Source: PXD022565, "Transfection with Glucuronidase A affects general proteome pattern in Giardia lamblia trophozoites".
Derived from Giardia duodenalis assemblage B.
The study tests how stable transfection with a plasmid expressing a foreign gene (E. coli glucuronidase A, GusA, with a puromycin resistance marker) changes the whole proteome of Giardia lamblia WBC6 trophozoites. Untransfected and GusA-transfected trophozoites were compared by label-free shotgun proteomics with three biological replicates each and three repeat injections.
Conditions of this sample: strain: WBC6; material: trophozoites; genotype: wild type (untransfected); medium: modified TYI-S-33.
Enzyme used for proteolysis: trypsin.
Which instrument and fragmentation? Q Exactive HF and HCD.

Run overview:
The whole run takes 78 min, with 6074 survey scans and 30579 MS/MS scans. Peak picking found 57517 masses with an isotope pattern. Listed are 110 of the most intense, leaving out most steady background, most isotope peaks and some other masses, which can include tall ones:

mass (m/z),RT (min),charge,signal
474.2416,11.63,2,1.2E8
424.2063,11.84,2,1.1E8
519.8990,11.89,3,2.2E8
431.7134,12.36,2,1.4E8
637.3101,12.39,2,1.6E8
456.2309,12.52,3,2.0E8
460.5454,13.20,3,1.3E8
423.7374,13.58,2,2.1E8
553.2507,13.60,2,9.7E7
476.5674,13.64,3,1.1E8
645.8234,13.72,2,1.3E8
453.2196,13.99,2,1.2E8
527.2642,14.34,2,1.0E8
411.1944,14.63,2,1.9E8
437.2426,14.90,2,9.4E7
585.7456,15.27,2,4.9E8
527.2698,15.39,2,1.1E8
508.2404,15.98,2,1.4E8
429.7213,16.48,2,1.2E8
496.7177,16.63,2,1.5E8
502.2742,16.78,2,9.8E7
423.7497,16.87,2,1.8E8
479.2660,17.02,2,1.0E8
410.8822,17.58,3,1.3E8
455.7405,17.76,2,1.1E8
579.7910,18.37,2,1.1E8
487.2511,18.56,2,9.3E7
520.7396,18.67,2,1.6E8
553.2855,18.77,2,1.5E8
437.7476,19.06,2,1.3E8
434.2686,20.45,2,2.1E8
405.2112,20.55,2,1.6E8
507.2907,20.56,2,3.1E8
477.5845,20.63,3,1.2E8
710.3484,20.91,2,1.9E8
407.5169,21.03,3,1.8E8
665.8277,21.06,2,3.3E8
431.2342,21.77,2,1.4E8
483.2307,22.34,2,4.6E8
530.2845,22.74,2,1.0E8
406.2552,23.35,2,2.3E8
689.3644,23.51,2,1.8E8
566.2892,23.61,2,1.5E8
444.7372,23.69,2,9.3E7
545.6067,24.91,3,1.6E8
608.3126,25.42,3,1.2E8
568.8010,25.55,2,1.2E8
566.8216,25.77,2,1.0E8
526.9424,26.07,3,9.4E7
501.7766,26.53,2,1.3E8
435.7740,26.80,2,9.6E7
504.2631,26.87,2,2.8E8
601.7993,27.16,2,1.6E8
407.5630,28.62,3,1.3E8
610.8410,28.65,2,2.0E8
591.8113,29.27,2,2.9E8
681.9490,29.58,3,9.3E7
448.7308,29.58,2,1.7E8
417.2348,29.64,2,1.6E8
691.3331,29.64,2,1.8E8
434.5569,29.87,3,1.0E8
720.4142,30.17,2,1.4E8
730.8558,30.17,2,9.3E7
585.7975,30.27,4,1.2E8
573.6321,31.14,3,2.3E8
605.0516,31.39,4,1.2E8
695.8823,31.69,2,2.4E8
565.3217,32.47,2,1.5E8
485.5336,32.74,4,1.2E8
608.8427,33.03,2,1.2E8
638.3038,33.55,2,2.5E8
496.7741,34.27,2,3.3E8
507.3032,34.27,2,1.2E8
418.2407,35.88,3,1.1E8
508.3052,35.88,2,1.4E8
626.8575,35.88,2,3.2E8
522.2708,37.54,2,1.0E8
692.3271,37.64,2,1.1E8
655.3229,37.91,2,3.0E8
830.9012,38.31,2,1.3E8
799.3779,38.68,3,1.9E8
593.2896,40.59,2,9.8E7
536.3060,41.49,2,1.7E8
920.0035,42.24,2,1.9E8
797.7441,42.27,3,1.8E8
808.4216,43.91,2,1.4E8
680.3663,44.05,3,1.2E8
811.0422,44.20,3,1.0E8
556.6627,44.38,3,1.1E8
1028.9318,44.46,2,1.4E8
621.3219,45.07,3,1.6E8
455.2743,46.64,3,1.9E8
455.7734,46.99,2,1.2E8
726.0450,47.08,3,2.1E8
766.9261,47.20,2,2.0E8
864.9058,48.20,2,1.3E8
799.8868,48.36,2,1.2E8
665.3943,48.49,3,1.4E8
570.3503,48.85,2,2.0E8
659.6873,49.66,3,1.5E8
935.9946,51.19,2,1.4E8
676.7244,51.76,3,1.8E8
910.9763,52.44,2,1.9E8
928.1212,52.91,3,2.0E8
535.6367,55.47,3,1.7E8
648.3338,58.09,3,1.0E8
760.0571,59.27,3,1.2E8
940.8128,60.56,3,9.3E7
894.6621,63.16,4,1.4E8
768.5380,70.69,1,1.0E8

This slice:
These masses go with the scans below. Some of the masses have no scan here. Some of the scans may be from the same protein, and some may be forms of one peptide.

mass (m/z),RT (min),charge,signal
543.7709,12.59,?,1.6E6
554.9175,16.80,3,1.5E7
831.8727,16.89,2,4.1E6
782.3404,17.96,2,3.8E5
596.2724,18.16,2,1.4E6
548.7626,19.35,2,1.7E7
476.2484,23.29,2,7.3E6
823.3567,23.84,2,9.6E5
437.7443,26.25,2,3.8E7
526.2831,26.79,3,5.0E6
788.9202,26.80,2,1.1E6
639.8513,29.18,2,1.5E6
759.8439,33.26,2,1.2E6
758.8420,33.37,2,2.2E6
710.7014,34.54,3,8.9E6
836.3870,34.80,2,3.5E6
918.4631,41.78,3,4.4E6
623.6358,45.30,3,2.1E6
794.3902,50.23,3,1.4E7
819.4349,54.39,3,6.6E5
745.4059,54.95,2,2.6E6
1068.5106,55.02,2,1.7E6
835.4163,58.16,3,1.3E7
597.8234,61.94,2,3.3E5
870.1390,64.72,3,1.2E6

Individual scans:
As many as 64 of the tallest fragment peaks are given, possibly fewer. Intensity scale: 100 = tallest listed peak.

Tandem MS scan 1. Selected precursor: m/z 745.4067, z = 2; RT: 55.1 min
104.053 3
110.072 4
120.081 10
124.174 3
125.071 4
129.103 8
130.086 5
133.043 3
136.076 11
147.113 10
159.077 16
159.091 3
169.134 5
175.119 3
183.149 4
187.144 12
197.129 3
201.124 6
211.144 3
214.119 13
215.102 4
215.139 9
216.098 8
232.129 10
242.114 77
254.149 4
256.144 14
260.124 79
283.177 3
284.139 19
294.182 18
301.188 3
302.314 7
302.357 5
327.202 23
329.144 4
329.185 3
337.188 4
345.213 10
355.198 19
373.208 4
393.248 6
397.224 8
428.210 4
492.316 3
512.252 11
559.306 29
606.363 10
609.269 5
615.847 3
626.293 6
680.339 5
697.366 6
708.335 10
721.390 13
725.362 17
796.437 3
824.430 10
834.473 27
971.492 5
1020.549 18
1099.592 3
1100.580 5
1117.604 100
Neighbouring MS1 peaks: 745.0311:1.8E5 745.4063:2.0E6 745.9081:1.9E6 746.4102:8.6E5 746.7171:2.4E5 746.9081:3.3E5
Interpreted peaks:
| m/z | ion |
|---|---|
| 147.113 | y1 +K |
| 294.182 | y2 +F |
| 393.248 | y3 +V |
| 492.316 | y4 +V |
| 606.363 | y5 +N |
| 721.390 | y6 +D |
| 834.473 | y7 +L |
| 1020.549 | y8 +W |
| 1117.604 | y9 +P |
| 559.306 | y9++ |
| 615.847 | y10++ +L |
| 159.077 | b2 +TG |
| 260.124 | b3 +T |
| 373.208 | b4 +L |
| 129.103 | y1-H2O |
| 130.086 | y1-NH3 |
| 1099.592 | y9-H2O |
| 1100.580 | y9-NH3 |
| 242.114 | b3-H2O |
| 355.198 | b4-H2O |
| 232.129 | a3 |
| 345.213 | a4 |
| 183.149 | int. LP-CO |
| 187.144 | int. TL-CO |
| 197.129 | int. TL-H2O |
| 211.144 | int. LP |
| 214.119 | int. NV |
| 215.139 | int. TL |
| 256.144 | int. PW-CO |
| 284.139 | int. PW |
| 329.144 | int. DNV |
| 397.224 | int. LPW |
| 512.252 | int. PWLD |
| 626.293 | int. PWLDN |
| 725.362 | int. PWLDNV |
| 120.081 | imm(F) |
| 159.091 | imm(W) |
Peptide candidates:
1. TGTLPWLDNVVFK - firm, 99%

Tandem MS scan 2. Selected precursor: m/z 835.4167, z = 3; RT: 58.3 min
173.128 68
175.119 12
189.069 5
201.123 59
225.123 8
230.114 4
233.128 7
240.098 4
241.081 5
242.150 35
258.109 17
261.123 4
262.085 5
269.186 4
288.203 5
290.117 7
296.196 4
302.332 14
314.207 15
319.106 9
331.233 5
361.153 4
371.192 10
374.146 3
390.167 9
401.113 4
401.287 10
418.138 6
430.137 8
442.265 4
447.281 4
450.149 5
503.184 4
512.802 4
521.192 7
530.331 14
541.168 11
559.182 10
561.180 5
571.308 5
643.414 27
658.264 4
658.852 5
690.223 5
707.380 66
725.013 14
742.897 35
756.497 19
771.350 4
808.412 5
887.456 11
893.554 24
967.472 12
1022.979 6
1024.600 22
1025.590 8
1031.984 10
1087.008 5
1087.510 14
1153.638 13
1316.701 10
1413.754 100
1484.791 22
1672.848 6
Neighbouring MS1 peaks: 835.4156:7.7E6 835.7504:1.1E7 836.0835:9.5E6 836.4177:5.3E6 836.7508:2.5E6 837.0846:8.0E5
Interpreted peaks:
| m/z | ion |
|---|---|
| 175.119 | y1 +R |
| 288.203 | y2 +L |
| 401.287 | y3 +L |
| 530.331 | y4 +E |
| 643.414 | y5 +I |
| 756.497 | y6 +I |
| 893.554 | y7 +H |
| 447.281 | y7++ |
| 1024.600 | y8 +M |
| 512.802 | y8++ |
| 1153.638 | y9 +E |
| 1316.701 | y10 +Y |
| 658.852 | y10++ |
| 1413.754 | y11 +P |
| 707.380 | y11++ |
| 1484.791 | y12 +A |
| 742.897 | y12++ |
| 808.412 | y13++ +M |
| 1672.848 | y14 +G |
| 887.456 | y15++ +T |
| 967.472 | y16++ +C[Carbamidomethyl] |
| 1031.984 | y17++ +E |
| 201.123 | b2 +SI |
| 314.207 | b3 +I |
| 442.265 | b4 +Q |
| 571.308 | b5 +E |
| 1022.979 | y17-H2O++ |
| 1087.008 | y18-H2O++ |
| 1087.510 | y18-NH3++ |
| 296.196 | b3-H2O |
| 173.128 | a2 |
| 189.069 | int. GM |
| 230.114 | int. QE-CO |
| 233.128 | int. PY-CO |
| 240.098 | int. QE-H2O |
| 242.150 | int. IQ |
| 258.109 | int. QE |
| 261.123 | int. PY |
| 262.085 | int. C[Carbamidomethyl]T |
| 290.117 | int. TGM |
| 319.106 | int. C[Carbamidomethyl]TG |
| 361.153 | int. TGMA |
| 371.192 | int. IQE |
| 390.167 | int. PYE |
| 418.138 | int. QEC[Carbamidomethyl] |
| 450.149 | int. C[Carbamidomethyl]TGM |
| 658.264 | int. PYEMH |
| 771.350 | int. PYEMHI |
Peptide candidates:
1. SIIQEC[Carbamidomethyl]TGMAPYEMHIIELLR - firm, 99%
Source protein: LSU ribosomal protein L36E / Ribosomal protein L36-1 (QR46_0004, A0A132P0L3)

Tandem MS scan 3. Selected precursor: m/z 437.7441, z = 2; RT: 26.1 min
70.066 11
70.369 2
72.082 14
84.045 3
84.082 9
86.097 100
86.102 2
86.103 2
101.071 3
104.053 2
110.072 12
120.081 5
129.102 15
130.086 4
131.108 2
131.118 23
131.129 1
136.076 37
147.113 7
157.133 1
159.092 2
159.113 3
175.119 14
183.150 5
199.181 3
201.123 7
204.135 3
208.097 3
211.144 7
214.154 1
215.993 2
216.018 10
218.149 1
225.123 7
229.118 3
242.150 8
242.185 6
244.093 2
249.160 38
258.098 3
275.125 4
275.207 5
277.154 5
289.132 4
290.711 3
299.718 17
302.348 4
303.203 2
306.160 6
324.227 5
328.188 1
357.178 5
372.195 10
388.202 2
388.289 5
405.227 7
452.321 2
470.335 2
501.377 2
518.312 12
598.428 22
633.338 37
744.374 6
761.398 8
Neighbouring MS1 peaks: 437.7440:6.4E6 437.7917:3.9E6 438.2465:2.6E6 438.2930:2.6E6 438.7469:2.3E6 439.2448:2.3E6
Interpreted peaks:
| m/z | ion |
|---|---|
| 175.119 | y1 +R |
| 306.160 | y2 +M |
| 405.227 | y3 +V |
| 518.312 | y4 +L |
| 633.338 | y5 +D |
| 761.398 | y6 +Q |
| 242.150 | b2 +LQ |
| 357.178 | b3 +D |
| 289.132 | y2-NH3 |
| 388.202 | y3-NH3 |
| 744.374 | y6-NH3 |
| 372.195 | y6-H2O++ |
| 225.123 | b2-NH3 |
| 214.154 | a2 |
| 201.123 | int. DL-CO |
| 229.118 | int. DL |
| 244.093 | int. QD |
| 328.188 | int. DLV |
| 72.082 | imm(V) |
| 84.045 | imm(Q-NH3) |
| 86.097 | imm(L/I) |
| 101.071 | imm(Q) |
| 104.053 | imm(M) |
Peptide candidates:
1. LQDLVMR - firm, 99%

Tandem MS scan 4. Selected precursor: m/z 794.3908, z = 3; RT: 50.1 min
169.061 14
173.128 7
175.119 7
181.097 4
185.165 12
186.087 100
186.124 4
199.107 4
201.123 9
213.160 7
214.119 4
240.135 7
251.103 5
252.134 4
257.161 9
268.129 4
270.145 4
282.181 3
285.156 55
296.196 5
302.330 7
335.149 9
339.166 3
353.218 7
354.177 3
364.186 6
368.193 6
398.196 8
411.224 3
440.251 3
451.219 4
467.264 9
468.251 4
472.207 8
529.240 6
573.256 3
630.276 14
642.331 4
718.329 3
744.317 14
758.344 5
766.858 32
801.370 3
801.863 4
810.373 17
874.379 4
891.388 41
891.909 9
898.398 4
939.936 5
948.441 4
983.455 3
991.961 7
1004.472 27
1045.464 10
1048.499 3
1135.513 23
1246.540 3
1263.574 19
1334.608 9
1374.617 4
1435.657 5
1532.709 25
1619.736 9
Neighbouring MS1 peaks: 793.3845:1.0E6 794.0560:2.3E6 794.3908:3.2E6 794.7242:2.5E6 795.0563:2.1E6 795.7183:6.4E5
Interpreted peaks:
| m/z | ion |
|---|---|
| 175.119 | y1 +R |
| 335.149 | y2 +C[Carbamidomethyl] |
| 472.207 | y3 +H |
| 573.256 | y4 +T |
| 630.276 | y5 +G |
| 744.317 | y6 +N |
| 891.388 | y7 +F |
| 1004.472 | y8 +I |
| 1135.513 | y9 +M |
| 1263.574 | y10 +Q |
| 1334.608 | y11 +A |
| 1435.657 | y12 +T |
| 718.329 | y12++ |
| 1532.709 | y13 +P |
| 766.858 | y13++ |
| 1619.736 | y14 +S |
| 810.373 | y14++ |
| 891.909 | y15++ +Y |
| 948.441 | y16++ +L |
| 991.961 | y17++ +S |
| 1048.499 | y18++ +L |
| 186.087 | b2 +AN |
| 285.156 | b3 +V |
| 1246.540 | y10-NH3 |
| 758.344 | y13-NH3++ |
| 801.370 | y14-H2O++ |
| 801.863 | y14-NH3++ |
| 939.936 | y16-NH3++ |
| 983.455 | y17-NH3++ |
| 169.061 | b2-NH3 |
| 268.129 | b3-NH3 |
| 467.264 | b5-H2O |
| 257.161 | a3 |
| 173.128 | int. LS-CO |
| 181.097 | int. PT-H2O |
| 185.165 | int. VL-CO |
| 186.124 | int. NV-CO |
| 199.107 | int. PT |
| 201.123 | int. LS |
| 213.160 | int. VL |
| 214.119 | int. NV |
| 251.103 | int. YS |
| 252.134 | int. PTA-H2O |
| 270.145 | int. PTA |
| 364.186 | int. SLY |
| 451.219 | int. SLYS |
| 529.240 | int. PTAQM |
| 642.331 | int. PTAQMI |
Peptide candidates:
1. ANVLSLYSPTAQMIFNGTHC[Carbamidomethyl]R via the M+1 peak - firm, 99%
Source protein: Nuclear transport factor 2 (QR46_4211, A0A132NP57)

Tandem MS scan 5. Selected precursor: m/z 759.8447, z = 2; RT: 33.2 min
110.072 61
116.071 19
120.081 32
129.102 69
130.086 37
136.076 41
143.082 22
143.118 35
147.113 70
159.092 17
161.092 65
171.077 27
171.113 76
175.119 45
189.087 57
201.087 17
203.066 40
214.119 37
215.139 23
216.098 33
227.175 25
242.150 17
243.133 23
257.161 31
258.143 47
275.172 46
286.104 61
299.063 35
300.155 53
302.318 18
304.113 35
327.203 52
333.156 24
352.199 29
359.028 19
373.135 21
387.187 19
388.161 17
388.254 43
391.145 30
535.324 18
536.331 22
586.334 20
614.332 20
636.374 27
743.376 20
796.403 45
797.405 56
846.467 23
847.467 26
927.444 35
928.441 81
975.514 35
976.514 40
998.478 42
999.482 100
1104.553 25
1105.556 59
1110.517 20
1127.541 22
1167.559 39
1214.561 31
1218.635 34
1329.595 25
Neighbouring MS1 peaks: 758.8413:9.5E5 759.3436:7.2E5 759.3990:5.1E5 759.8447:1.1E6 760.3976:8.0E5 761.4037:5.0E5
Interpreted peaks:
| m/z | ion |
|---|---|
| 147.113 | y1 +K |
| 275.172 | y2 +Q |
| 388.254 | y3 +L |
| 535.324 | y4 +F |
| 636.374 | y5 +T |
| 796.403 | y6 +C[Carbamidomethyl] |
| 927.444 | y7 +M |
| 998.478 | y8 +A |
| 189.087 | b2 +TS |
| 304.113 | b3 +D |
| 391.145 | b4 +S |
| 129.102 | y1-H2O |
| 130.086 | y1-NH3 |
| 257.161 | y2-H2O |
| 258.143 | y2-NH3 |
| 171.077 | b2-H2O |
| 286.104 | b3-H2O |
| 373.135 | b4-H2O |
| 161.092 | a2 |
| 120.081 | imm(F) |
| 536.331 | y4 13C |
| 797.405 | y6 13C |
| 928.441 | y7 13C |
| 999.482 | y8 13C |
Peptide candidates:
1. TSDSQAMC[Carbamidomethyl]TFLQK via the M+2 peak - good, 90%
2. TSDSQ[Deamidated]AMC[Carbamidomethyl]TFLQK via the M+1 peak - speculative, 10%
The extra dalton could be deamidation or an isotope peak.

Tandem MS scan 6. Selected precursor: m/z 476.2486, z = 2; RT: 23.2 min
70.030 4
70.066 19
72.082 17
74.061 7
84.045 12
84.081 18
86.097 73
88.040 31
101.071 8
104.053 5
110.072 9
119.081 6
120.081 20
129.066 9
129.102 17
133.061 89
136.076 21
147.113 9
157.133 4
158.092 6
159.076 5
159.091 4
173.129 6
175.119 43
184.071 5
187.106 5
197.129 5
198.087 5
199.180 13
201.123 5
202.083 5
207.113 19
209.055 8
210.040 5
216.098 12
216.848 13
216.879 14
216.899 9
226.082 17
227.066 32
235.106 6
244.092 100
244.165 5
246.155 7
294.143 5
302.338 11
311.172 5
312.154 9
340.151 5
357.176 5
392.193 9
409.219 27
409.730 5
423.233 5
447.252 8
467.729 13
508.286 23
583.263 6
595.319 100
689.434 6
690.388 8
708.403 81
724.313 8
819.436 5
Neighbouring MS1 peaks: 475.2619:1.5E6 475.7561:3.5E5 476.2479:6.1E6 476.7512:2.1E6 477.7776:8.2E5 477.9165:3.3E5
Interpreted peaks:
| m/z | ion |
|---|---|
| 175.119 | y1 +R |
| 246.155 | y2 +A |
| 409.219 | y3 +Y |
| 508.286 | y4 +V |
| 595.319 | y5 +S |
| 708.403 | y6 +L |
| 244.092 | b2 +DQ |
| 357.176 | b3 +L |
| 158.092 | y1-NH3 |
| 392.193 | y3-NH3 |
| 690.388 | y6-H2O |
| 819.436 | y7-NH3 |
| 409.730 | y7-H2O++ |
| 226.082 | b2-H2O |
| 227.066 | b2-NH3 |
| 340.151 | b3-NH3 |
| 88.040 | a1 |
| 216.098 | a2 |
| 173.129 | int. LS-CO |
| 187.106 | int. SV |
| 201.123 | int. LS |
| 207.113 | int. YA-CO |
| 235.106 | int. YA |
| 72.082 | imm(V) |
| 84.045 | imm(Q-NH3) |
| 86.097 | imm(L/I) |
| 101.071 | imm(Q) |
| 136.076 | imm(Y) |
Peptide candidates:
1. DQLSVYAR - firm, 99%
Source protein: LSU ribosomal protein L36E / Ribosomal protein L36-1 (QR46_0004, A0A132P0L3)

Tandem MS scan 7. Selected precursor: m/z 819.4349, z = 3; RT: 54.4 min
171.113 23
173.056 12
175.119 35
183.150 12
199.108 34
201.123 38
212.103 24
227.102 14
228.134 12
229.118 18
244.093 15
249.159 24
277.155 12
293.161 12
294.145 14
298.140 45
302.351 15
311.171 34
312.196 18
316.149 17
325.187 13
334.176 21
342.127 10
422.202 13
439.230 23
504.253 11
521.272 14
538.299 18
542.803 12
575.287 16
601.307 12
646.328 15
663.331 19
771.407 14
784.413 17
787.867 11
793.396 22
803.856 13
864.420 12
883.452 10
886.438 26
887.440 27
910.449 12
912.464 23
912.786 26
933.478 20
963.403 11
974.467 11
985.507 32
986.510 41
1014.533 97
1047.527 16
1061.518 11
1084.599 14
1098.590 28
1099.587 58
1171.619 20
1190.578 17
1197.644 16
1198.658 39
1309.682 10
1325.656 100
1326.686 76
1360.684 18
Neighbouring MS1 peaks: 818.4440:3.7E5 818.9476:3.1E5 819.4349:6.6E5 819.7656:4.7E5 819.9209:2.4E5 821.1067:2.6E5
Interpreted peaks:
| m/z | ion |
|---|---|
| 175.119 | y1 +R |
| 1084.599 | y9 |
| 542.803 | y9++ |
| 1014.533 | y18++ |
| 229.118 | b2 +DL |
| 316.149 | b3 +S |
| 298.140 | b3-H2O |
| 201.123 | a2 |
Peptide candidates:
1. DLSLPPDSSIFLSPEEAIELKR - good, 90%

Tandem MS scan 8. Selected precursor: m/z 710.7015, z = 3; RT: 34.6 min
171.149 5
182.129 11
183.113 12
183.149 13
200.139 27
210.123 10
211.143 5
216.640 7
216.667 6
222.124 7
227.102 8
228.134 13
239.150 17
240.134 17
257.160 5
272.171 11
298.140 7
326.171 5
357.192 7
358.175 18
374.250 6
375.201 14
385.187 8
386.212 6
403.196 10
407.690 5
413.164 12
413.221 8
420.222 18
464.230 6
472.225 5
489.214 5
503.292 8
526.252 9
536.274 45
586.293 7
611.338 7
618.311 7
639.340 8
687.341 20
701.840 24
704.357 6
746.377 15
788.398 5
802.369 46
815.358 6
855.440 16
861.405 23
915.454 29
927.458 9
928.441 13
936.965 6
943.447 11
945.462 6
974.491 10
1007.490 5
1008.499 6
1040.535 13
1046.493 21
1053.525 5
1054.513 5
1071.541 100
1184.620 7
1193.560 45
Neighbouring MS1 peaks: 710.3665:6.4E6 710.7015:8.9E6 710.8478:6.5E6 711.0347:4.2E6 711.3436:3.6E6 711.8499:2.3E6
Interpreted peaks:
| m/z | ion |
|---|---|
| 374.250 | y3 +ARK |
| 503.292 | y4 +E |
| 618.311 | y5 +D |
| 746.377 | y6 +Q |
| 861.405 | y7 +D |
| 974.491 | y8 +L |
| 1071.541 | y9 +P |
| 536.274 | y9++ |
| 1184.620 | y10 +L |
| 855.440 | y15++ |
| 936.965 | y16++ +Y |
| 257.160 | b2 +QK |
| 420.222 | b3 +Y |
| 945.462 | b8 |
| 1053.525 | y9-H2O |
| 1054.513 | y9-NH3 |
| 239.150 | b2-H2O |
| 240.134 | b2-NH3 |
| 403.196 | b3-NH3 |
| 815.358 | b7-NH3 |
| 407.690 | b7-H2O++ |
| 927.458 | b8-H2O |
| 928.441 | b8-NH3 |
| 464.230 | b8-H2O++ |
| 1040.535 | b9-H2O |
| 704.357 | prec-H2O+++ |
| 183.149 | int. LP-CO |
| 211.143 | int. LP |
| 227.102 | int. PE |
| 298.140 | int. PEA |
| 326.171 | int. PLD |
| 413.164 | int. PEAD |
| 526.252 | int. PEADL |
Peptide candidates:
1. QKYPEADLLPLDQDEARK via the M+1 peak - firm, 99%

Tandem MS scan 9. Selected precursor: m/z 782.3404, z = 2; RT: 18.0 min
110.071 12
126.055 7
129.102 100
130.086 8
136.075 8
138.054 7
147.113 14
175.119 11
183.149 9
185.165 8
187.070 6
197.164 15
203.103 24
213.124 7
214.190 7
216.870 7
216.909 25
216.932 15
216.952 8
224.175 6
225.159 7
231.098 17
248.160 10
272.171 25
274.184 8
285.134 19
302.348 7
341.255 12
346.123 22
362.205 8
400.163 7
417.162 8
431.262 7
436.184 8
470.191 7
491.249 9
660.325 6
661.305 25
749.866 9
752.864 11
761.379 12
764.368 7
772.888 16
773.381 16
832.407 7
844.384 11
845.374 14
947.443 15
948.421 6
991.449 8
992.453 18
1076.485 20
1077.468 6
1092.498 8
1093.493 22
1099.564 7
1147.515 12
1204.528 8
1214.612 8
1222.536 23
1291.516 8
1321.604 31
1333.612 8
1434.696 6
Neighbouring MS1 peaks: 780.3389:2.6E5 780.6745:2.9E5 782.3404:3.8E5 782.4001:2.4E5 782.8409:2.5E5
Interpreted peaks:
| m/z | ion |
|---|---|
| 147.113 | y1 +K |
| 431.262 | y4 +NLG |
| 660.325 | y6 +ND |
| 761.379 | y7 +T |
| 832.407 | y8 +A |
| 947.443 | y9 +D |
| 1076.485 | y10 +E |
| 1147.515 | y11 +A |
| 231.098 | b2 +TE |
| 346.123 | b3 +D |
| 417.162 | b4 +A |
| 129.102 | y1-H2O |
| 130.086 | y1-NH3 |
| 470.191 | b5-H2O |
| 203.103 | a2 |
Peptide candidates:
1. TEDAAEDATNDNLGK - firm, 99%
Apparently also in the isolation window: KIVETFSHEENTK/2 at m/z 781.40, with y2 248.160, b3 341.255, y3 362.205, y4 491.249, y7 844.384, y8 991.449, y9 1092.498

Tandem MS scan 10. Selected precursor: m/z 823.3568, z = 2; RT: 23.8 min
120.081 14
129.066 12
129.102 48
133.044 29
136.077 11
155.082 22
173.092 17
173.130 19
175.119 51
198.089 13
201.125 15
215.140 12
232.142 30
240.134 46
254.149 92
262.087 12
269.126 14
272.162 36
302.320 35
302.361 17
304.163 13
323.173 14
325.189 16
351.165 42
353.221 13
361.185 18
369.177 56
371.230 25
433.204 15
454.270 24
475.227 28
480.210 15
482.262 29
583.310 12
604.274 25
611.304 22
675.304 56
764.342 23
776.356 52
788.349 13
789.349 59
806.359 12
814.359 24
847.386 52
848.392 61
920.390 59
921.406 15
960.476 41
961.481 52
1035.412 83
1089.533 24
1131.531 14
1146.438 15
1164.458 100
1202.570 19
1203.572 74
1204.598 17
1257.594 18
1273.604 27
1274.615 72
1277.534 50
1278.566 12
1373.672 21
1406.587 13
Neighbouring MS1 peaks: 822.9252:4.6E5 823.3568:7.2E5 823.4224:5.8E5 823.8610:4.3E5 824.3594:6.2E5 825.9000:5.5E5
Interpreted peaks:
| m/z | ion |
|---|---|
| 175.119 | y1 +R |
| 232.142 | y2 +G |
| 361.185 | y3 +E |
| 475.227 | y4 +N |
| 604.274 | y5 +E |
| 675.304 | y6 +A |
| 789.349 | y7 +N |
| 920.390 | y8 +M |
| 1035.412 | y9 +D |
| 1164.458 | y10 +E |
| 1277.534 | y11 +I |
| 1406.587 | y12 +E |
| 240.134 | b2 +[Gln->pyro-Glu]-QK |
| 369.177 | b3 +E |
| 482.262 | b4 +I |
| 611.304 | b5 +E |
| 1146.438 | y10-H2O |
| 351.165 | b3-H2O |
| 454.270 | a4 |
| 583.310 | a5 |
| 814.359 | prec-H2O++ |
Peptide candidates:
1. [Gln->pyro-Glu]-QKEIEDMNAENEGR - firm, 99%
Apparently also in the isolation window: ATVVANQLASQQEER/2 at m/z 822.42, with b2 173.092, b3 272.162, y2 304.163, b4 371.230, y3 433.204, y6 776.356, y7 847.386, y8 960.476, y10 1202.570

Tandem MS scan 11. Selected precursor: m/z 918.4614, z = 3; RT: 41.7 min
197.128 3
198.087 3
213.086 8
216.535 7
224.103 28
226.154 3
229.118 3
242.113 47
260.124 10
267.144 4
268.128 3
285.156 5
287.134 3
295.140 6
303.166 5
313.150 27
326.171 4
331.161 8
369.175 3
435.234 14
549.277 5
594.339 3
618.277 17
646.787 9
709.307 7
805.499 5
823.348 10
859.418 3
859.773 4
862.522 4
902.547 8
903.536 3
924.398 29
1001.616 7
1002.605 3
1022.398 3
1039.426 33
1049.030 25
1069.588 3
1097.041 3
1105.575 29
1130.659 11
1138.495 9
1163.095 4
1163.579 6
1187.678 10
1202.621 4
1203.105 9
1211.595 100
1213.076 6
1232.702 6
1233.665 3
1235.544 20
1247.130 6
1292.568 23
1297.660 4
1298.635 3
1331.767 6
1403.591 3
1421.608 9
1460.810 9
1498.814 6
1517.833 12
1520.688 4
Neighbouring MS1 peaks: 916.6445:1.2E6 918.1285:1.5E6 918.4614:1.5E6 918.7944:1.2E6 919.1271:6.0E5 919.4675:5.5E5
Interpreted peaks:
| m/z | ion |
|---|---|
| 435.234 | y3 +PYR |
| 549.277 | y4 +N |
| 709.307 | y5 +C[Carbamidomethyl] |
| 823.348 | y6 +N |
| 924.398 | y7 +T |
| 1039.426 | y8 +D |
| 1138.495 | y9 +V |
| 1235.544 | y10 +P |
| 618.277 | y10++ |
| 1292.568 | y11 +G |
| 646.787 | y11++ |
| 1421.608 | y12 +E |
| 1520.688 | y13 +V |
| 1049.030 | y18++ |
| 1105.575 | y19++ +I |
| 1163.095 | y20++ +D |
| 1247.130 | y22++ +AP |
| 1297.660 | y23++ +T |
| 260.124 | b3 +AST |
| 331.161 | b4 +A |
| 1232.702 | b12 |
| 1331.767 | b13 +V |
| 1460.810 | b14 +E |
| 1517.833 | b15 +G |
| 1022.398 | y8-NH3 |
| 1403.591 | y12-H2O |
| 1203.105 | y21-NH3++ |
| 242.113 | b3-H2O |
| 313.150 | b4-H2O |
| 303.166 | a4 |
| 197.128 | int. PV |
| 213.086 | int. PD |
| 229.118 | int. DI |
| 326.171 | int. PDI |
| 369.175 | int. GPVD |
Peptide candidates:
1. ASTAPDIPRPLIVEGPVDTNC[Carbamidomethyl]NPYR via the M+1 peak - firm, 99%

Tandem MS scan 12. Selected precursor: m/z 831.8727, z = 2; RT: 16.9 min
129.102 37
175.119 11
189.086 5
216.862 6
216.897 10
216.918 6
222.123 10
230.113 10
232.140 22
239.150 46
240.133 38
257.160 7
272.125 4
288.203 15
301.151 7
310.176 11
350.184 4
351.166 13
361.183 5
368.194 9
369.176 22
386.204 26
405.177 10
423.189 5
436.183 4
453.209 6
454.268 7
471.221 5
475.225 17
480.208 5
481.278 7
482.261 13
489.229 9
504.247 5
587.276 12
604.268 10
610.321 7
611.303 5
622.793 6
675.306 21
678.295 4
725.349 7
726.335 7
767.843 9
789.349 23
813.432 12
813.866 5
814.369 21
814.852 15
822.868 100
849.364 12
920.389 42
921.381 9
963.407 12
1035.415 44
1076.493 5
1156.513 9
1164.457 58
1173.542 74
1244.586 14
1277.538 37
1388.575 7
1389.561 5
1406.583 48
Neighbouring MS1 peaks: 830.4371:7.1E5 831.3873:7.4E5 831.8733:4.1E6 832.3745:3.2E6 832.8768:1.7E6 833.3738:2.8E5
Compared with scan 10, the neutral mass is about 17.03 Da heavier. Shared peaks include scan 10's y5, y6, y7, y8, y9, y10, y11 and y12. Moved by the same mass: that scan's b2 to 257.160, b3 to 386.204.
Interpreted peaks:
| m/z | ion |
|---|---|
| 175.119 | y1 +R |
| 232.140 | y2 +G |
| 361.183 | y3 +E |
| 475.225 | y4 +N |
| 604.268 | y5 +E |
| 675.306 | y6 +A |
| 789.349 | y7 +N |
| 920.389 | y8 +M |
| 1035.415 | y9 +D |
| 1164.457 | y10 +E |
| 1277.538 | y11 +I |
| 1406.583 | y12 +E |
| 767.843 | y13++ +K |
| 257.160 | b2 +QK |
| 386.204 | b3 +E |
| 1388.575 | y12-H2O |
| 1389.561 | y12-NH3 |
| 239.150 | b2-H2O |
| 240.133 | b2-NH3 |
| 368.194 | b3-H2O |
| 369.176 | b3-NH3 |
| 481.278 | b4-H2O |
| 482.261 | b4-NH3 |
| 610.321 | b5-H2O |
| 611.303 | b5-NH3 |
| 725.349 | b6-H2O |
| 726.335 | b6-NH3 |
| 822.868 | prec-H2O++ |
Peptide candidates:
1. QKEIEDMNAENEGR - firm, 99%
Apparently also in the isolation window: TSTQAPLNGNC[Carbamidomethyl]AANSR/2 at m/z 831.39, with b2 189.086, b5 489.229, y6 678.295, y8 849.364, y9 963.407, y10 1076.493, y11 1173.542, y12 1244.586

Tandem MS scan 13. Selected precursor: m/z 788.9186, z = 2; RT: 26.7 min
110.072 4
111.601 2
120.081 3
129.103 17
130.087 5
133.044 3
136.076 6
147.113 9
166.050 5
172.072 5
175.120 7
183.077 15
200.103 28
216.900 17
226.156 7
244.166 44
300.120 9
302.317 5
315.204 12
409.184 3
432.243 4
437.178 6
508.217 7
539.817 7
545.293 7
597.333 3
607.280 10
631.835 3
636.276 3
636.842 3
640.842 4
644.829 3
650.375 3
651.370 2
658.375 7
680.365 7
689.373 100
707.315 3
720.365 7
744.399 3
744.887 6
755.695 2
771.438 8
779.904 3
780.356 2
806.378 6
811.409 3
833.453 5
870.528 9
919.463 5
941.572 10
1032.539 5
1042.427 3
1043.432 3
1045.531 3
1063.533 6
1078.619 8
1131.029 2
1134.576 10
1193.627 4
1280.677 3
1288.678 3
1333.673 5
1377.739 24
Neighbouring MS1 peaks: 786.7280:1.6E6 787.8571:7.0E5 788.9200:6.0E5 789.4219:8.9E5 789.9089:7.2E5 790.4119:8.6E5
Interpreted peaks:
| m/z | ion |
|---|---|
| 147.113 | y1 +K |
| 244.166 | y2 +P |
| 315.204 | y3 +A |
| 545.293 | y5 +TE |
| 658.375 | y6 +L |
| 870.528 | y8 +VL |
| 941.572 | y9 +A |
| 1078.619 | y10 +H |
| 539.817 | y10++ |
| 597.333 | y11++ +D |
| 1280.677 | y12 +S |
| 640.842 | y12++ |
| 1377.739 | y13 +P |
| 689.373 | y13++ |
| 200.103 | b2 +AQ |
| 636.276 | b6 |
| 707.315 | b7 +A |
| 806.378 | b8 +V |
| 919.463 | b9 +L |
| 1032.539 | b10 +L |
| 1333.673 | b13 +TEA |
| 129.103 | y1-H2O |
| 130.087 | y1-NH3 |
| 226.156 | y2-H2O |
| 631.835 | y12-H2O++ |
| 680.365 | y13-H2O++ |
| 744.399 | y14-H2O++ |
| 744.887 | y14-NH3++ |
| 183.077 | b2-NH3 |
| 779.904 | prec-H2O++ |
| 300.120 | int. PSD |
| 437.178 | int. PSDH |
| 508.217 | int. PSDHA |
| 607.280 | int. PSDHAV |
| 110.072 | imm(H) |
Peptide candidates:
1. AQPSDHAVLLTEAPK - firm, 99%

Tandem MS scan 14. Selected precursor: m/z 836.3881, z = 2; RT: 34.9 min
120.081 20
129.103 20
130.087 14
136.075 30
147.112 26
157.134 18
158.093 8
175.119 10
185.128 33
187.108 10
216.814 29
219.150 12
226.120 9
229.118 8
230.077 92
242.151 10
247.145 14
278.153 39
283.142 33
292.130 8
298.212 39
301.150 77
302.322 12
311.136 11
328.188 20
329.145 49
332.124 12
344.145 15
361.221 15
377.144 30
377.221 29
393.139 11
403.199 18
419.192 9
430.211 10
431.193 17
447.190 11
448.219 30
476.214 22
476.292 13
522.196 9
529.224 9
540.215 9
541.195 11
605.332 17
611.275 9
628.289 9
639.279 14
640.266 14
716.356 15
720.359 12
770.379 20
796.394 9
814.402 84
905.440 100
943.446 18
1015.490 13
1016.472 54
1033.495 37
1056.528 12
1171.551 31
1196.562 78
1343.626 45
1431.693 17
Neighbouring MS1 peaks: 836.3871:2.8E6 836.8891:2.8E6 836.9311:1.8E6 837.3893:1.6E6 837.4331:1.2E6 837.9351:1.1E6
Interpreted peaks:
| m/z | ion |
|---|---|
| 147.112 | y1 +K |
| 278.153 | y2 +M |
| 377.221 | y3 +V |
| 476.292 | y4 +V |
| 605.332 | y5 +E |
| 720.359 | y6 +D |
| 905.440 | y8 +GQ |
| 1033.495 | y9 +Q |
| 1196.562 | y10 +Y |
| 1343.626 | y11 +F |
| 230.077 | b3 +GGD |
| 329.145 | b4 +V |
| 476.214 | b5 +F |
| 639.279 | b6 +Y |
| 129.103 | y1-H2O |
| 130.087 | y1-NH3 |
| 1015.490 | y9-H2O |
| 1016.472 | y9-NH3 |
| 311.136 | b4-H2O |
| 301.150 | a4 |
| 448.219 | a5 |
| 219.150 | int. VF-CO |
| 229.118 | int. EV |
| 247.145 | int. VF |
| 292.130 | int. YQ |
| 328.188 | int. EVV |
| 344.145 | int. DEV |
| 419.192 | int. GDVF |
| 120.081 | imm(F) |
| 136.075 | imm(Y) |
Peptide candidates:
1. GGDVFYQGQDEVVMK - firm, 99%

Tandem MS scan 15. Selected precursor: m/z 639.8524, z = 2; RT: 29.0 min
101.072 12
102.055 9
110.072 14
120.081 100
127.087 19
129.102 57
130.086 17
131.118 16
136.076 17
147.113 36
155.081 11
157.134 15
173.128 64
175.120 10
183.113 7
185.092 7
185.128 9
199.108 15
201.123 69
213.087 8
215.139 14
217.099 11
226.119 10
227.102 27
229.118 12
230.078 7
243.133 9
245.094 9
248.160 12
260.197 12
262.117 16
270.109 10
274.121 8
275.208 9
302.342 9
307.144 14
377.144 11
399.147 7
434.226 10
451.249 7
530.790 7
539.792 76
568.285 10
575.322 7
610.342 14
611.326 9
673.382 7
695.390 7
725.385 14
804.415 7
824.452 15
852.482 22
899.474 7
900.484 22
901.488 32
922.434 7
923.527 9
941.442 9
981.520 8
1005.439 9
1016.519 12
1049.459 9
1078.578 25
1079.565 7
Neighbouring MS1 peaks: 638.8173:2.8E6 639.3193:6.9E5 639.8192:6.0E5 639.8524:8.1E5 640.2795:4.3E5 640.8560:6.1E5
Interpreted peaks:
| m/z | ion |
|---|---|
| 147.113 | y1 +K |
| 275.208 | y2 +K |
| 852.482 | y7 |
| 981.520 | y8 +E |
| 1078.578 | y9 +P |
| 539.792 | y9++ |
| 201.123 | b2 +SI |
| 129.102 | y1-H2O |
| 130.086 | y1-NH3 |
| 530.790 | y9-H2O++ |
| 183.113 | b2-H2O |
| 173.128 | a2 |
| 199.108 | int. PE-CO |
| 215.139 | int. TL |
| 227.102 | int. PE |
| 243.133 | int. LE |
| 102.055 | imm(E) |
| 120.081 | imm(F) |
Peptide candidates:
1. SIPESFTLEKK - firm, 99%

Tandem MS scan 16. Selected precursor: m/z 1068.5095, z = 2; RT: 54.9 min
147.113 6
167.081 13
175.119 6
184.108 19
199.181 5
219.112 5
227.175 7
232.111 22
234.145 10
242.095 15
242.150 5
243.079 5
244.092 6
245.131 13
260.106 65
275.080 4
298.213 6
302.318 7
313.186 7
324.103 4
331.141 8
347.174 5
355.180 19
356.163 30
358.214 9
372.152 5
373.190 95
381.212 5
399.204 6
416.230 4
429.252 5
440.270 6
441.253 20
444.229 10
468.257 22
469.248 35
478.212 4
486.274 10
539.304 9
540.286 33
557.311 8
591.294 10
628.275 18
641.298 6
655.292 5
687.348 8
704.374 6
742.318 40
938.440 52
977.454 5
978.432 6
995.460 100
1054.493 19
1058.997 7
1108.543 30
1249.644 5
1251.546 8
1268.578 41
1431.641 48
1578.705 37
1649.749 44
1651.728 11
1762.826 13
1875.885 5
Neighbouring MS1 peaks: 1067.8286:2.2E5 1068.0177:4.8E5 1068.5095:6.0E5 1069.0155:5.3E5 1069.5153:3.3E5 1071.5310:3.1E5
Interpreted peaks:
| m/z | ion |
|---|---|
| 147.113 | y1 +K |
| 234.145 | y2 +S |
| 381.212 | y3 +F |
| 628.275 | y5 +C[Carbamidomethyl]S |
| 742.318 | y6 +N |
| 938.440 | y8 +PV |
| 995.460 | y9 +G |
| 1108.543 | y10 +L |
| 1268.578 | y11 +C[Carbamidomethyl] |
| 1431.641 | y12 +Y |
| 1578.705 | y13 +F |
| 1649.749 | y14 +A |
| 1762.826 | y15 +I |
| 260.106 | b2 +QM |
| 373.190 | b3 +L |
| 486.274 | b4 +I |
| 557.311 | b5 +A |
| 704.374 | b6 +F |
| 977.454 | y9-H2O |
| 978.432 | y9-NH3 |
| 1251.546 | y11-NH3 |
| 242.095 | b2-H2O |
| 243.079 | b2-NH3 |
| 355.180 | b3-H2O |
| 356.163 | b3-NH3 |
| 469.248 | b4-NH3 |
| 539.304 | b5-H2O |
| 540.286 | b5-NH3 |
| 687.348 | b6-NH3 |
| 232.111 | a2 |
| 1058.997 | prec-H2O++ |
| 199.181 | int. LI-CO |
| 219.112 | int. AF |
| 227.175 | int. LI |
| 245.131 | int. ML |
| 275.080 | int. NC[Carbamidomethyl] |
| 298.213 | int. LIA |
| 324.103 | int. YC[Carbamidomethyl] |
| 331.141 | int. C[Carbamidomethyl]LG |
| 358.214 | int. MLI |
| 429.252 | int. MLIA |
Peptide candidates:
1. QMLIAFYC[Carbamidomethyl]LGPVNC[Carbamidomethyl]SFSK via the M+1 peak - firm, 99%

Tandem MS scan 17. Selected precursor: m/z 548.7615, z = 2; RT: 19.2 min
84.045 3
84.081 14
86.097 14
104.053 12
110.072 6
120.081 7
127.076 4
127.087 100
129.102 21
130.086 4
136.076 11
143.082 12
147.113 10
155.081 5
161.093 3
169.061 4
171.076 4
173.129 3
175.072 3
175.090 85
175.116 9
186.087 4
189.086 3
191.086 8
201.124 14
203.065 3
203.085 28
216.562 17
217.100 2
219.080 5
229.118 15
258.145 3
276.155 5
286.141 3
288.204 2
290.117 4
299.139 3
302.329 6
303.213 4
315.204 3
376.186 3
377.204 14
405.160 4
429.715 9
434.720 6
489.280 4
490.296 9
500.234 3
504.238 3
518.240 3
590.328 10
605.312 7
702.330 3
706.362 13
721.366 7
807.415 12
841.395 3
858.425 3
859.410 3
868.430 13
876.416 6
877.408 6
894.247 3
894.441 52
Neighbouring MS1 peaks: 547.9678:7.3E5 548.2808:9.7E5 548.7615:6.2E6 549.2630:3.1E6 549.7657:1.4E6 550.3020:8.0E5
Interpreted peaks:
| m/z | ion |
|---|---|
| 147.113 | y1 +K |
| 276.155 | y2 +E |
| 377.204 | y3 +T |
| 605.312 | y5 +DL |
| 706.362 | y6 +T |
| 807.415 | y7 +T |
| 894.441 | y8 +S |
| 203.085 | b2 +AM |
| 290.117 | b3 +S |
| 129.102 | y1-H2O |
| 130.086 | y1-NH3 |
| 258.145 | y2-H2O |
| 877.408 | y8-NH3 |
| 504.238 | y9-H2O++ |
| 175.090 | a2 |
| 161.093 | int. ST-CO |
| 171.076 | int. ST-H2O |
| 189.086 | int. ST |
| 191.086 | int. MS-CO |
| 201.124 | int. DL-CO |
| 219.080 | int. MS |
| 229.118 | int. DL |
| 405.160 | int. STTD |
| 84.045 | imm(E-H2O) |
| 84.081 | imm(K-NH3) |
| 86.097 | imm(L/I) |
| 104.053 | imm(M) |
Peptide candidates:
1. AMSTTDLTEK - firm, 99%

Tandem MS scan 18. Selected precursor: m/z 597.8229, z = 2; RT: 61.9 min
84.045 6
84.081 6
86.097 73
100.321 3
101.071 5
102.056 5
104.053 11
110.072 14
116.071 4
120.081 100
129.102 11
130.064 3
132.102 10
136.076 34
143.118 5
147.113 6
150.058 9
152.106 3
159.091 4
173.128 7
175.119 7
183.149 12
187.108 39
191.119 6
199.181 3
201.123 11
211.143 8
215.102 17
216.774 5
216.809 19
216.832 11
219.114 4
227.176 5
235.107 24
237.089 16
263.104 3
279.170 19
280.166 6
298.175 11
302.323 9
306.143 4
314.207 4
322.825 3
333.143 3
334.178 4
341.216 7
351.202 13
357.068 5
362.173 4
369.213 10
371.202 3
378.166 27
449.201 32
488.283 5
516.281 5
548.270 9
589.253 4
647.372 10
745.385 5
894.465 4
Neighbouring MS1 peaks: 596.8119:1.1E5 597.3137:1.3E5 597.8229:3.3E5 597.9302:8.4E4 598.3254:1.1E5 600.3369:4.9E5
Interpreted peaks:
| m/z | ion |
|---|---|
| 132.102 | y1 +L |
| 279.170 | y2 +F |
| 647.372 | y6 |
| 215.102 | b2 +DV |
| 378.166 | b3 +Y |
| 449.201 | b4 +A |
| 548.270 | b5 +V |
| 187.108 | a2 |
| 173.128 | int. IS-CO |
| 183.149 | int. PI-CO |
| 191.119 | int. AF-CO |
| 201.123 | int. IS |
| 211.143 | int. PI |
| 219.114 | int. AF |
| 235.107 | int. YA |
| 280.166 | int. PIS-H2O |
| 298.175 | int. PIS |
| 306.143 | int. SAF |
| 334.178 | int. VYA |
| 369.213 | int. PISA |
| 516.281 | int. PISAF |
| 86.097 | imm(L/I) |
| 120.081 | imm(F) |
| 136.076 | imm(Y) |
Peptide candidates:
1. DVYAVPISAFL - firm, 99%

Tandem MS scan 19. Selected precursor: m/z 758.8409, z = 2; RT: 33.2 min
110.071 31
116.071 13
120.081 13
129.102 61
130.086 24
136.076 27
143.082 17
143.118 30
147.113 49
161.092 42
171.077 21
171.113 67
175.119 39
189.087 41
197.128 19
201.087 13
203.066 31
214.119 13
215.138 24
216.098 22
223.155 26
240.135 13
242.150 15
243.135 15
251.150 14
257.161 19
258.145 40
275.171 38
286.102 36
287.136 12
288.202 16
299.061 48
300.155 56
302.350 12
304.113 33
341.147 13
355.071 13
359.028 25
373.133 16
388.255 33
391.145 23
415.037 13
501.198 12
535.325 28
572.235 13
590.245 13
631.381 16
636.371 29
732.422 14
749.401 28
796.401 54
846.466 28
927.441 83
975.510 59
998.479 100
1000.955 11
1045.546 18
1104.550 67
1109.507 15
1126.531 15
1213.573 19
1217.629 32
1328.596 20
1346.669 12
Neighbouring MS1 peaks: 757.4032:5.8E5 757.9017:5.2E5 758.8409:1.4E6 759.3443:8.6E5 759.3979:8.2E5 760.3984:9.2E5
Interpreted peaks:
| m/z | ion |
|---|---|
| 147.113 | y1 +K |
| 275.171 | y2 +Q |
| 388.255 | y3 +L |
| 535.325 | y4 +F |
| 636.371 | y5 +T |
| 796.401 | y6 +C[Carbamidomethyl] |
| 927.441 | y7 +M |
| 998.479 | y8 +A |
| 1126.531 | y9 +Q |
| 1213.573 | y10 +S |
| 1328.596 | y11 +D |
| 189.087 | b2 +TS |
| 304.113 | b3 +D |
| 391.145 | b4 +S |
| 590.245 | b6 +QA |
| 129.102 | y1-H2O |
| 130.086 | y1-NH3 |
| 257.161 | y2-H2O |
| 258.145 | y2-NH3 |
| 1109.507 | y9-NH3 |
| 171.077 | b2-H2O |
| 286.102 | b3-H2O |
| 373.133 | b4-H2O |
| 501.198 | b5-H2O |
| 572.235 | b6-H2O |
| 161.092 | a2 |
| 203.066 | int. SD |
| 216.098 | int. SQ |
| 242.150 | int. LQ |
| 287.136 | int. SQA |
| 120.081 | imm(F) |
Peptide candidates:
1. TSDSQAMC[Carbamidomethyl]TFLQK - firm, 99%

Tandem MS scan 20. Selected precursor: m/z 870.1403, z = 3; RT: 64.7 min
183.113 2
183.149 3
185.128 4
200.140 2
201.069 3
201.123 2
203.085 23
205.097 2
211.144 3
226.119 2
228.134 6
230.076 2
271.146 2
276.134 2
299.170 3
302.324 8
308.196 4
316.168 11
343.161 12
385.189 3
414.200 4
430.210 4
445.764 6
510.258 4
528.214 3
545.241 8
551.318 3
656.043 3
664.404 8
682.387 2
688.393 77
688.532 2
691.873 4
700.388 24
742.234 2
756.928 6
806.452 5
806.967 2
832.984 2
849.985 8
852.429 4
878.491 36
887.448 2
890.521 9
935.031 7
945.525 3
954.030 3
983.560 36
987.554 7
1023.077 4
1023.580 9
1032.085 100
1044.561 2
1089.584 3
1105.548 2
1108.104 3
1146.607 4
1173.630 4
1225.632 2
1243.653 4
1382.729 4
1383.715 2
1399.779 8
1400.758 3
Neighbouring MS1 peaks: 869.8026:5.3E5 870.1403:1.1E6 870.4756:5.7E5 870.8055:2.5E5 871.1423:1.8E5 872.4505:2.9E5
Interpreted peaks:
| m/z | ion |
|---|---|
| 890.521 | y7 |
| 445.764 | y7++ |
| 1399.779 | y12 |
| 700.388 | y12++ |
| 756.928 | y13++ +I |
| 849.985 | y15++ +SV |
| 878.491 | y16++ +G |
| 935.031 | y17++ +I |
| 983.560 | y18++ +P |
| 1032.085 | y19++ +P |
| 203.085 | b2 +MA |
| 316.168 | b3 +L |
| 430.210 | b4 +N |
| 545.241 | b5 +D |
| 852.429 | b8 +PPI |
| 1382.729 | y12-NH3 |
| 691.873 | y12-NH3++ |
| 1023.077 | y19-H2O++ |
| 1023.580 | y19-NH3++ |
| 528.214 | b5-NH3 |
| 183.113 | int. LS-H2O |
| 183.149 | int. PI-CO |
| 185.128 | int. AL |
| 200.140 | int. LN-CO |
| 201.123 | int. LS |
| 211.144 | int. PI |
| 228.134 | int. LN |
| 230.076 | int. ND |
| 299.170 | int. ALN |
| 308.196 | int. PPI |
| 343.161 | int. LND |
| 414.200 | int. ALND |
| 510.258 | int. PPLSD |
| 551.318 | int. PPIGSV |
Peptide candidates:
1. MALNDPPIGSVIPPLSDLGEIFRR via the M+1 peak - firm, 99%

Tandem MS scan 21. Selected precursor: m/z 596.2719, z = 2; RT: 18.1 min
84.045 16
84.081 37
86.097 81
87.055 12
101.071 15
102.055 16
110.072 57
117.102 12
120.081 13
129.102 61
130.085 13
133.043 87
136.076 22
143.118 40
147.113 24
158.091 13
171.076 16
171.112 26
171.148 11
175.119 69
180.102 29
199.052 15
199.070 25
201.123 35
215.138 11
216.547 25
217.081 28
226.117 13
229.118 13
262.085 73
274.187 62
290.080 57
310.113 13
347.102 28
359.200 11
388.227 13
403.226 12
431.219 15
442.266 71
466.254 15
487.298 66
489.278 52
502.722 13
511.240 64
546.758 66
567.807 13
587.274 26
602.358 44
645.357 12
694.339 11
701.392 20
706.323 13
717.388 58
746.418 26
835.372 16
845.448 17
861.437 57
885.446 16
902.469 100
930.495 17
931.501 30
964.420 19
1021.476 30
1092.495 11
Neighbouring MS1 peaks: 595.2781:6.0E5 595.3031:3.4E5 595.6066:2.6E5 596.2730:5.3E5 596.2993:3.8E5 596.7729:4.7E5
Interpreted peaks:
| m/z | ion |
|---|---|
| 175.119 | y1 +R |
| 274.187 | y2 +V |
| 388.227 | y3 +N |
| 489.278 | y4 +T |
| 602.358 | y5 +I |
| 717.388 | y6 +D |
| 359.200 | y6++ |
| 845.448 | y7 +Q |
| 902.469 | y8 +G |
| 290.080 | b2 +C[Carbamidomethyl]E |
| 347.102 | b3 +G |
| 158.091 | y1-NH3 |
| 885.446 | y8-NH3 |
| 133.043 | a1 |
| 262.085 | a2 |
| 587.274 | prec-H2O++ |
| 201.123 | int. DI-CO |
| 215.138 | int. IT |
| 229.118 | int. DI |
| 84.045 | imm(E-H2O) |
| 86.097 | imm(L/I) |
| 87.055 | imm(N) |
| 101.071 | imm(Q) |
| 102.055 | imm(E) |
Peptide candidates:
1. C[Carbamidomethyl]EGQDITNVR - firm, 99%

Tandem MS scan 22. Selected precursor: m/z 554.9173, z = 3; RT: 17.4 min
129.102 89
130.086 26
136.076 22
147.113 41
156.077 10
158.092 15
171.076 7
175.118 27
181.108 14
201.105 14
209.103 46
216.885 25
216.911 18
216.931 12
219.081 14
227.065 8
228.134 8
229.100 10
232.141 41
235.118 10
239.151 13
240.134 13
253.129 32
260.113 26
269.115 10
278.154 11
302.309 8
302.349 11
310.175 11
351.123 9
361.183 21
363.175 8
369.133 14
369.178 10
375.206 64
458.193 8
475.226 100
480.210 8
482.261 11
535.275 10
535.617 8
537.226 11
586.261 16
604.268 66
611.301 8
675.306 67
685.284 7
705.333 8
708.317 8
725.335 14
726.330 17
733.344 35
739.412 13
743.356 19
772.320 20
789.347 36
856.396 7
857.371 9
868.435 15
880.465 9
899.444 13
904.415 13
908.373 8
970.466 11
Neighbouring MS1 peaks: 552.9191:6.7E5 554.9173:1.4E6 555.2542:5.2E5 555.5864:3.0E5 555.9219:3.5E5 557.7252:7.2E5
The same neutral mass as scan 12, at another charge and at about the same time. Recurring here: scan 12's y1, y2, y3, y4, y5, y6 and y7.
Interpreted peaks:
| m/z | ion |
|---|---|
| 175.118 | y1 +R |
| 232.141 | y2 +G |
| 361.183 | y3 +E |
| 475.226 | y4 +N |
| 604.268 | y5 +E |
| 675.306 | y6 +A |
| 789.347 | y7 +N |
| 743.356 | b6 |
| 158.092 | y1-NH3 |
| 586.261 | y5-H2O |
| 772.320 | y7-NH3 |
| 239.151 | b2-H2O |
| 240.134 | b2-NH3 |
| 369.178 | b3-NH3 |
| 482.261 | b4-NH3 |
| 611.301 | b5-NH3 |
| 726.330 | b6-NH3 |
| 363.175 | b6-H2O++ |
| 857.371 | b7-NH3 |
Peptide candidates:
1. QKEIEDMNAENEGR - firm, 99%

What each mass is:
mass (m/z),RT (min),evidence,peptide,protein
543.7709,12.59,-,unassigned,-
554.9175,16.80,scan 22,QKEIEDMNAENEGR,-
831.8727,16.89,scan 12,QKEIEDMNAENEGR,-
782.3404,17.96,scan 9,TEDAAEDATNDNLGK,-
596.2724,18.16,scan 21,C[Carbamidomethyl]EGQDITNVR,-
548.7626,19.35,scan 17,AMSTTDLTEK,-
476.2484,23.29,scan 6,DQLSVYAR,LSU ribosomal protein L36E / Ribosomal protein L36-1 (A0A132P0L3)
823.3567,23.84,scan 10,[Gln->pyro-Glu]-QKEIEDMNAENEGR,-
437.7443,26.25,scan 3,LQDLVMR,-
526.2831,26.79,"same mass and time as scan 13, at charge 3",AQPSDHAVLLTEAPK,-
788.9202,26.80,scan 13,AQPSDHAVLLTEAPK,-
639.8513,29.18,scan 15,SIPESFTLEKK,-
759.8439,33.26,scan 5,TSDSQAMC[Carbamidomethyl]TFLQK via the M+2 peak,-
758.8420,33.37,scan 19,TSDSQAMC[Carbamidomethyl]TFLQK,-
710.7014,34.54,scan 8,QKYPEADLLPLDQDEARK via the M+1 peak,-
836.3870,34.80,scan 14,GGDVFYQGQDEVVMK,-
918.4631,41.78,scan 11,ASTAPDIPRPLIVEGPVDTNC[Carbamidomethyl]NPYR via the M+1 peak,-
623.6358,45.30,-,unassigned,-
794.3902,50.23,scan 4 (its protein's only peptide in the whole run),ANVLSLYSPTAQMIFNGTHC[Carbamidomethyl]R via the M+1 peak,Nuclear transport factor 2 (A0A132NP57) (rests on one peptide)
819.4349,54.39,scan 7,DLSLPPDSSIFLSPEEAIELKR,-
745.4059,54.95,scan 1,TGTLPWLDNVVFK,-
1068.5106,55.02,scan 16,QMLIAFYC[Carbamidomethyl]LGPVNC[Carbamidomethyl]SFSK via the M+1 peak,-
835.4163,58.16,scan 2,SIIQEC[Carbamidomethyl]TGMAPYEMHIIELLR,LSU ribosomal protein L36E / Ribosomal protein L36-1 (A0A132P0L3)
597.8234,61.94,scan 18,DVYAVPISAFL,-
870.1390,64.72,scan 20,MALNDPPIGSVIPPLSDLGEIFRR via the M+1 peak,-

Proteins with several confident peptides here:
- Scans 2 and 6: 2 peptides of LSU ribosomal protein L36E / Ribosomal protein L36-1 (QR46_0004, A0A132P0L3). These scans cover residues 35-55 and 81-88 of its 90 residues.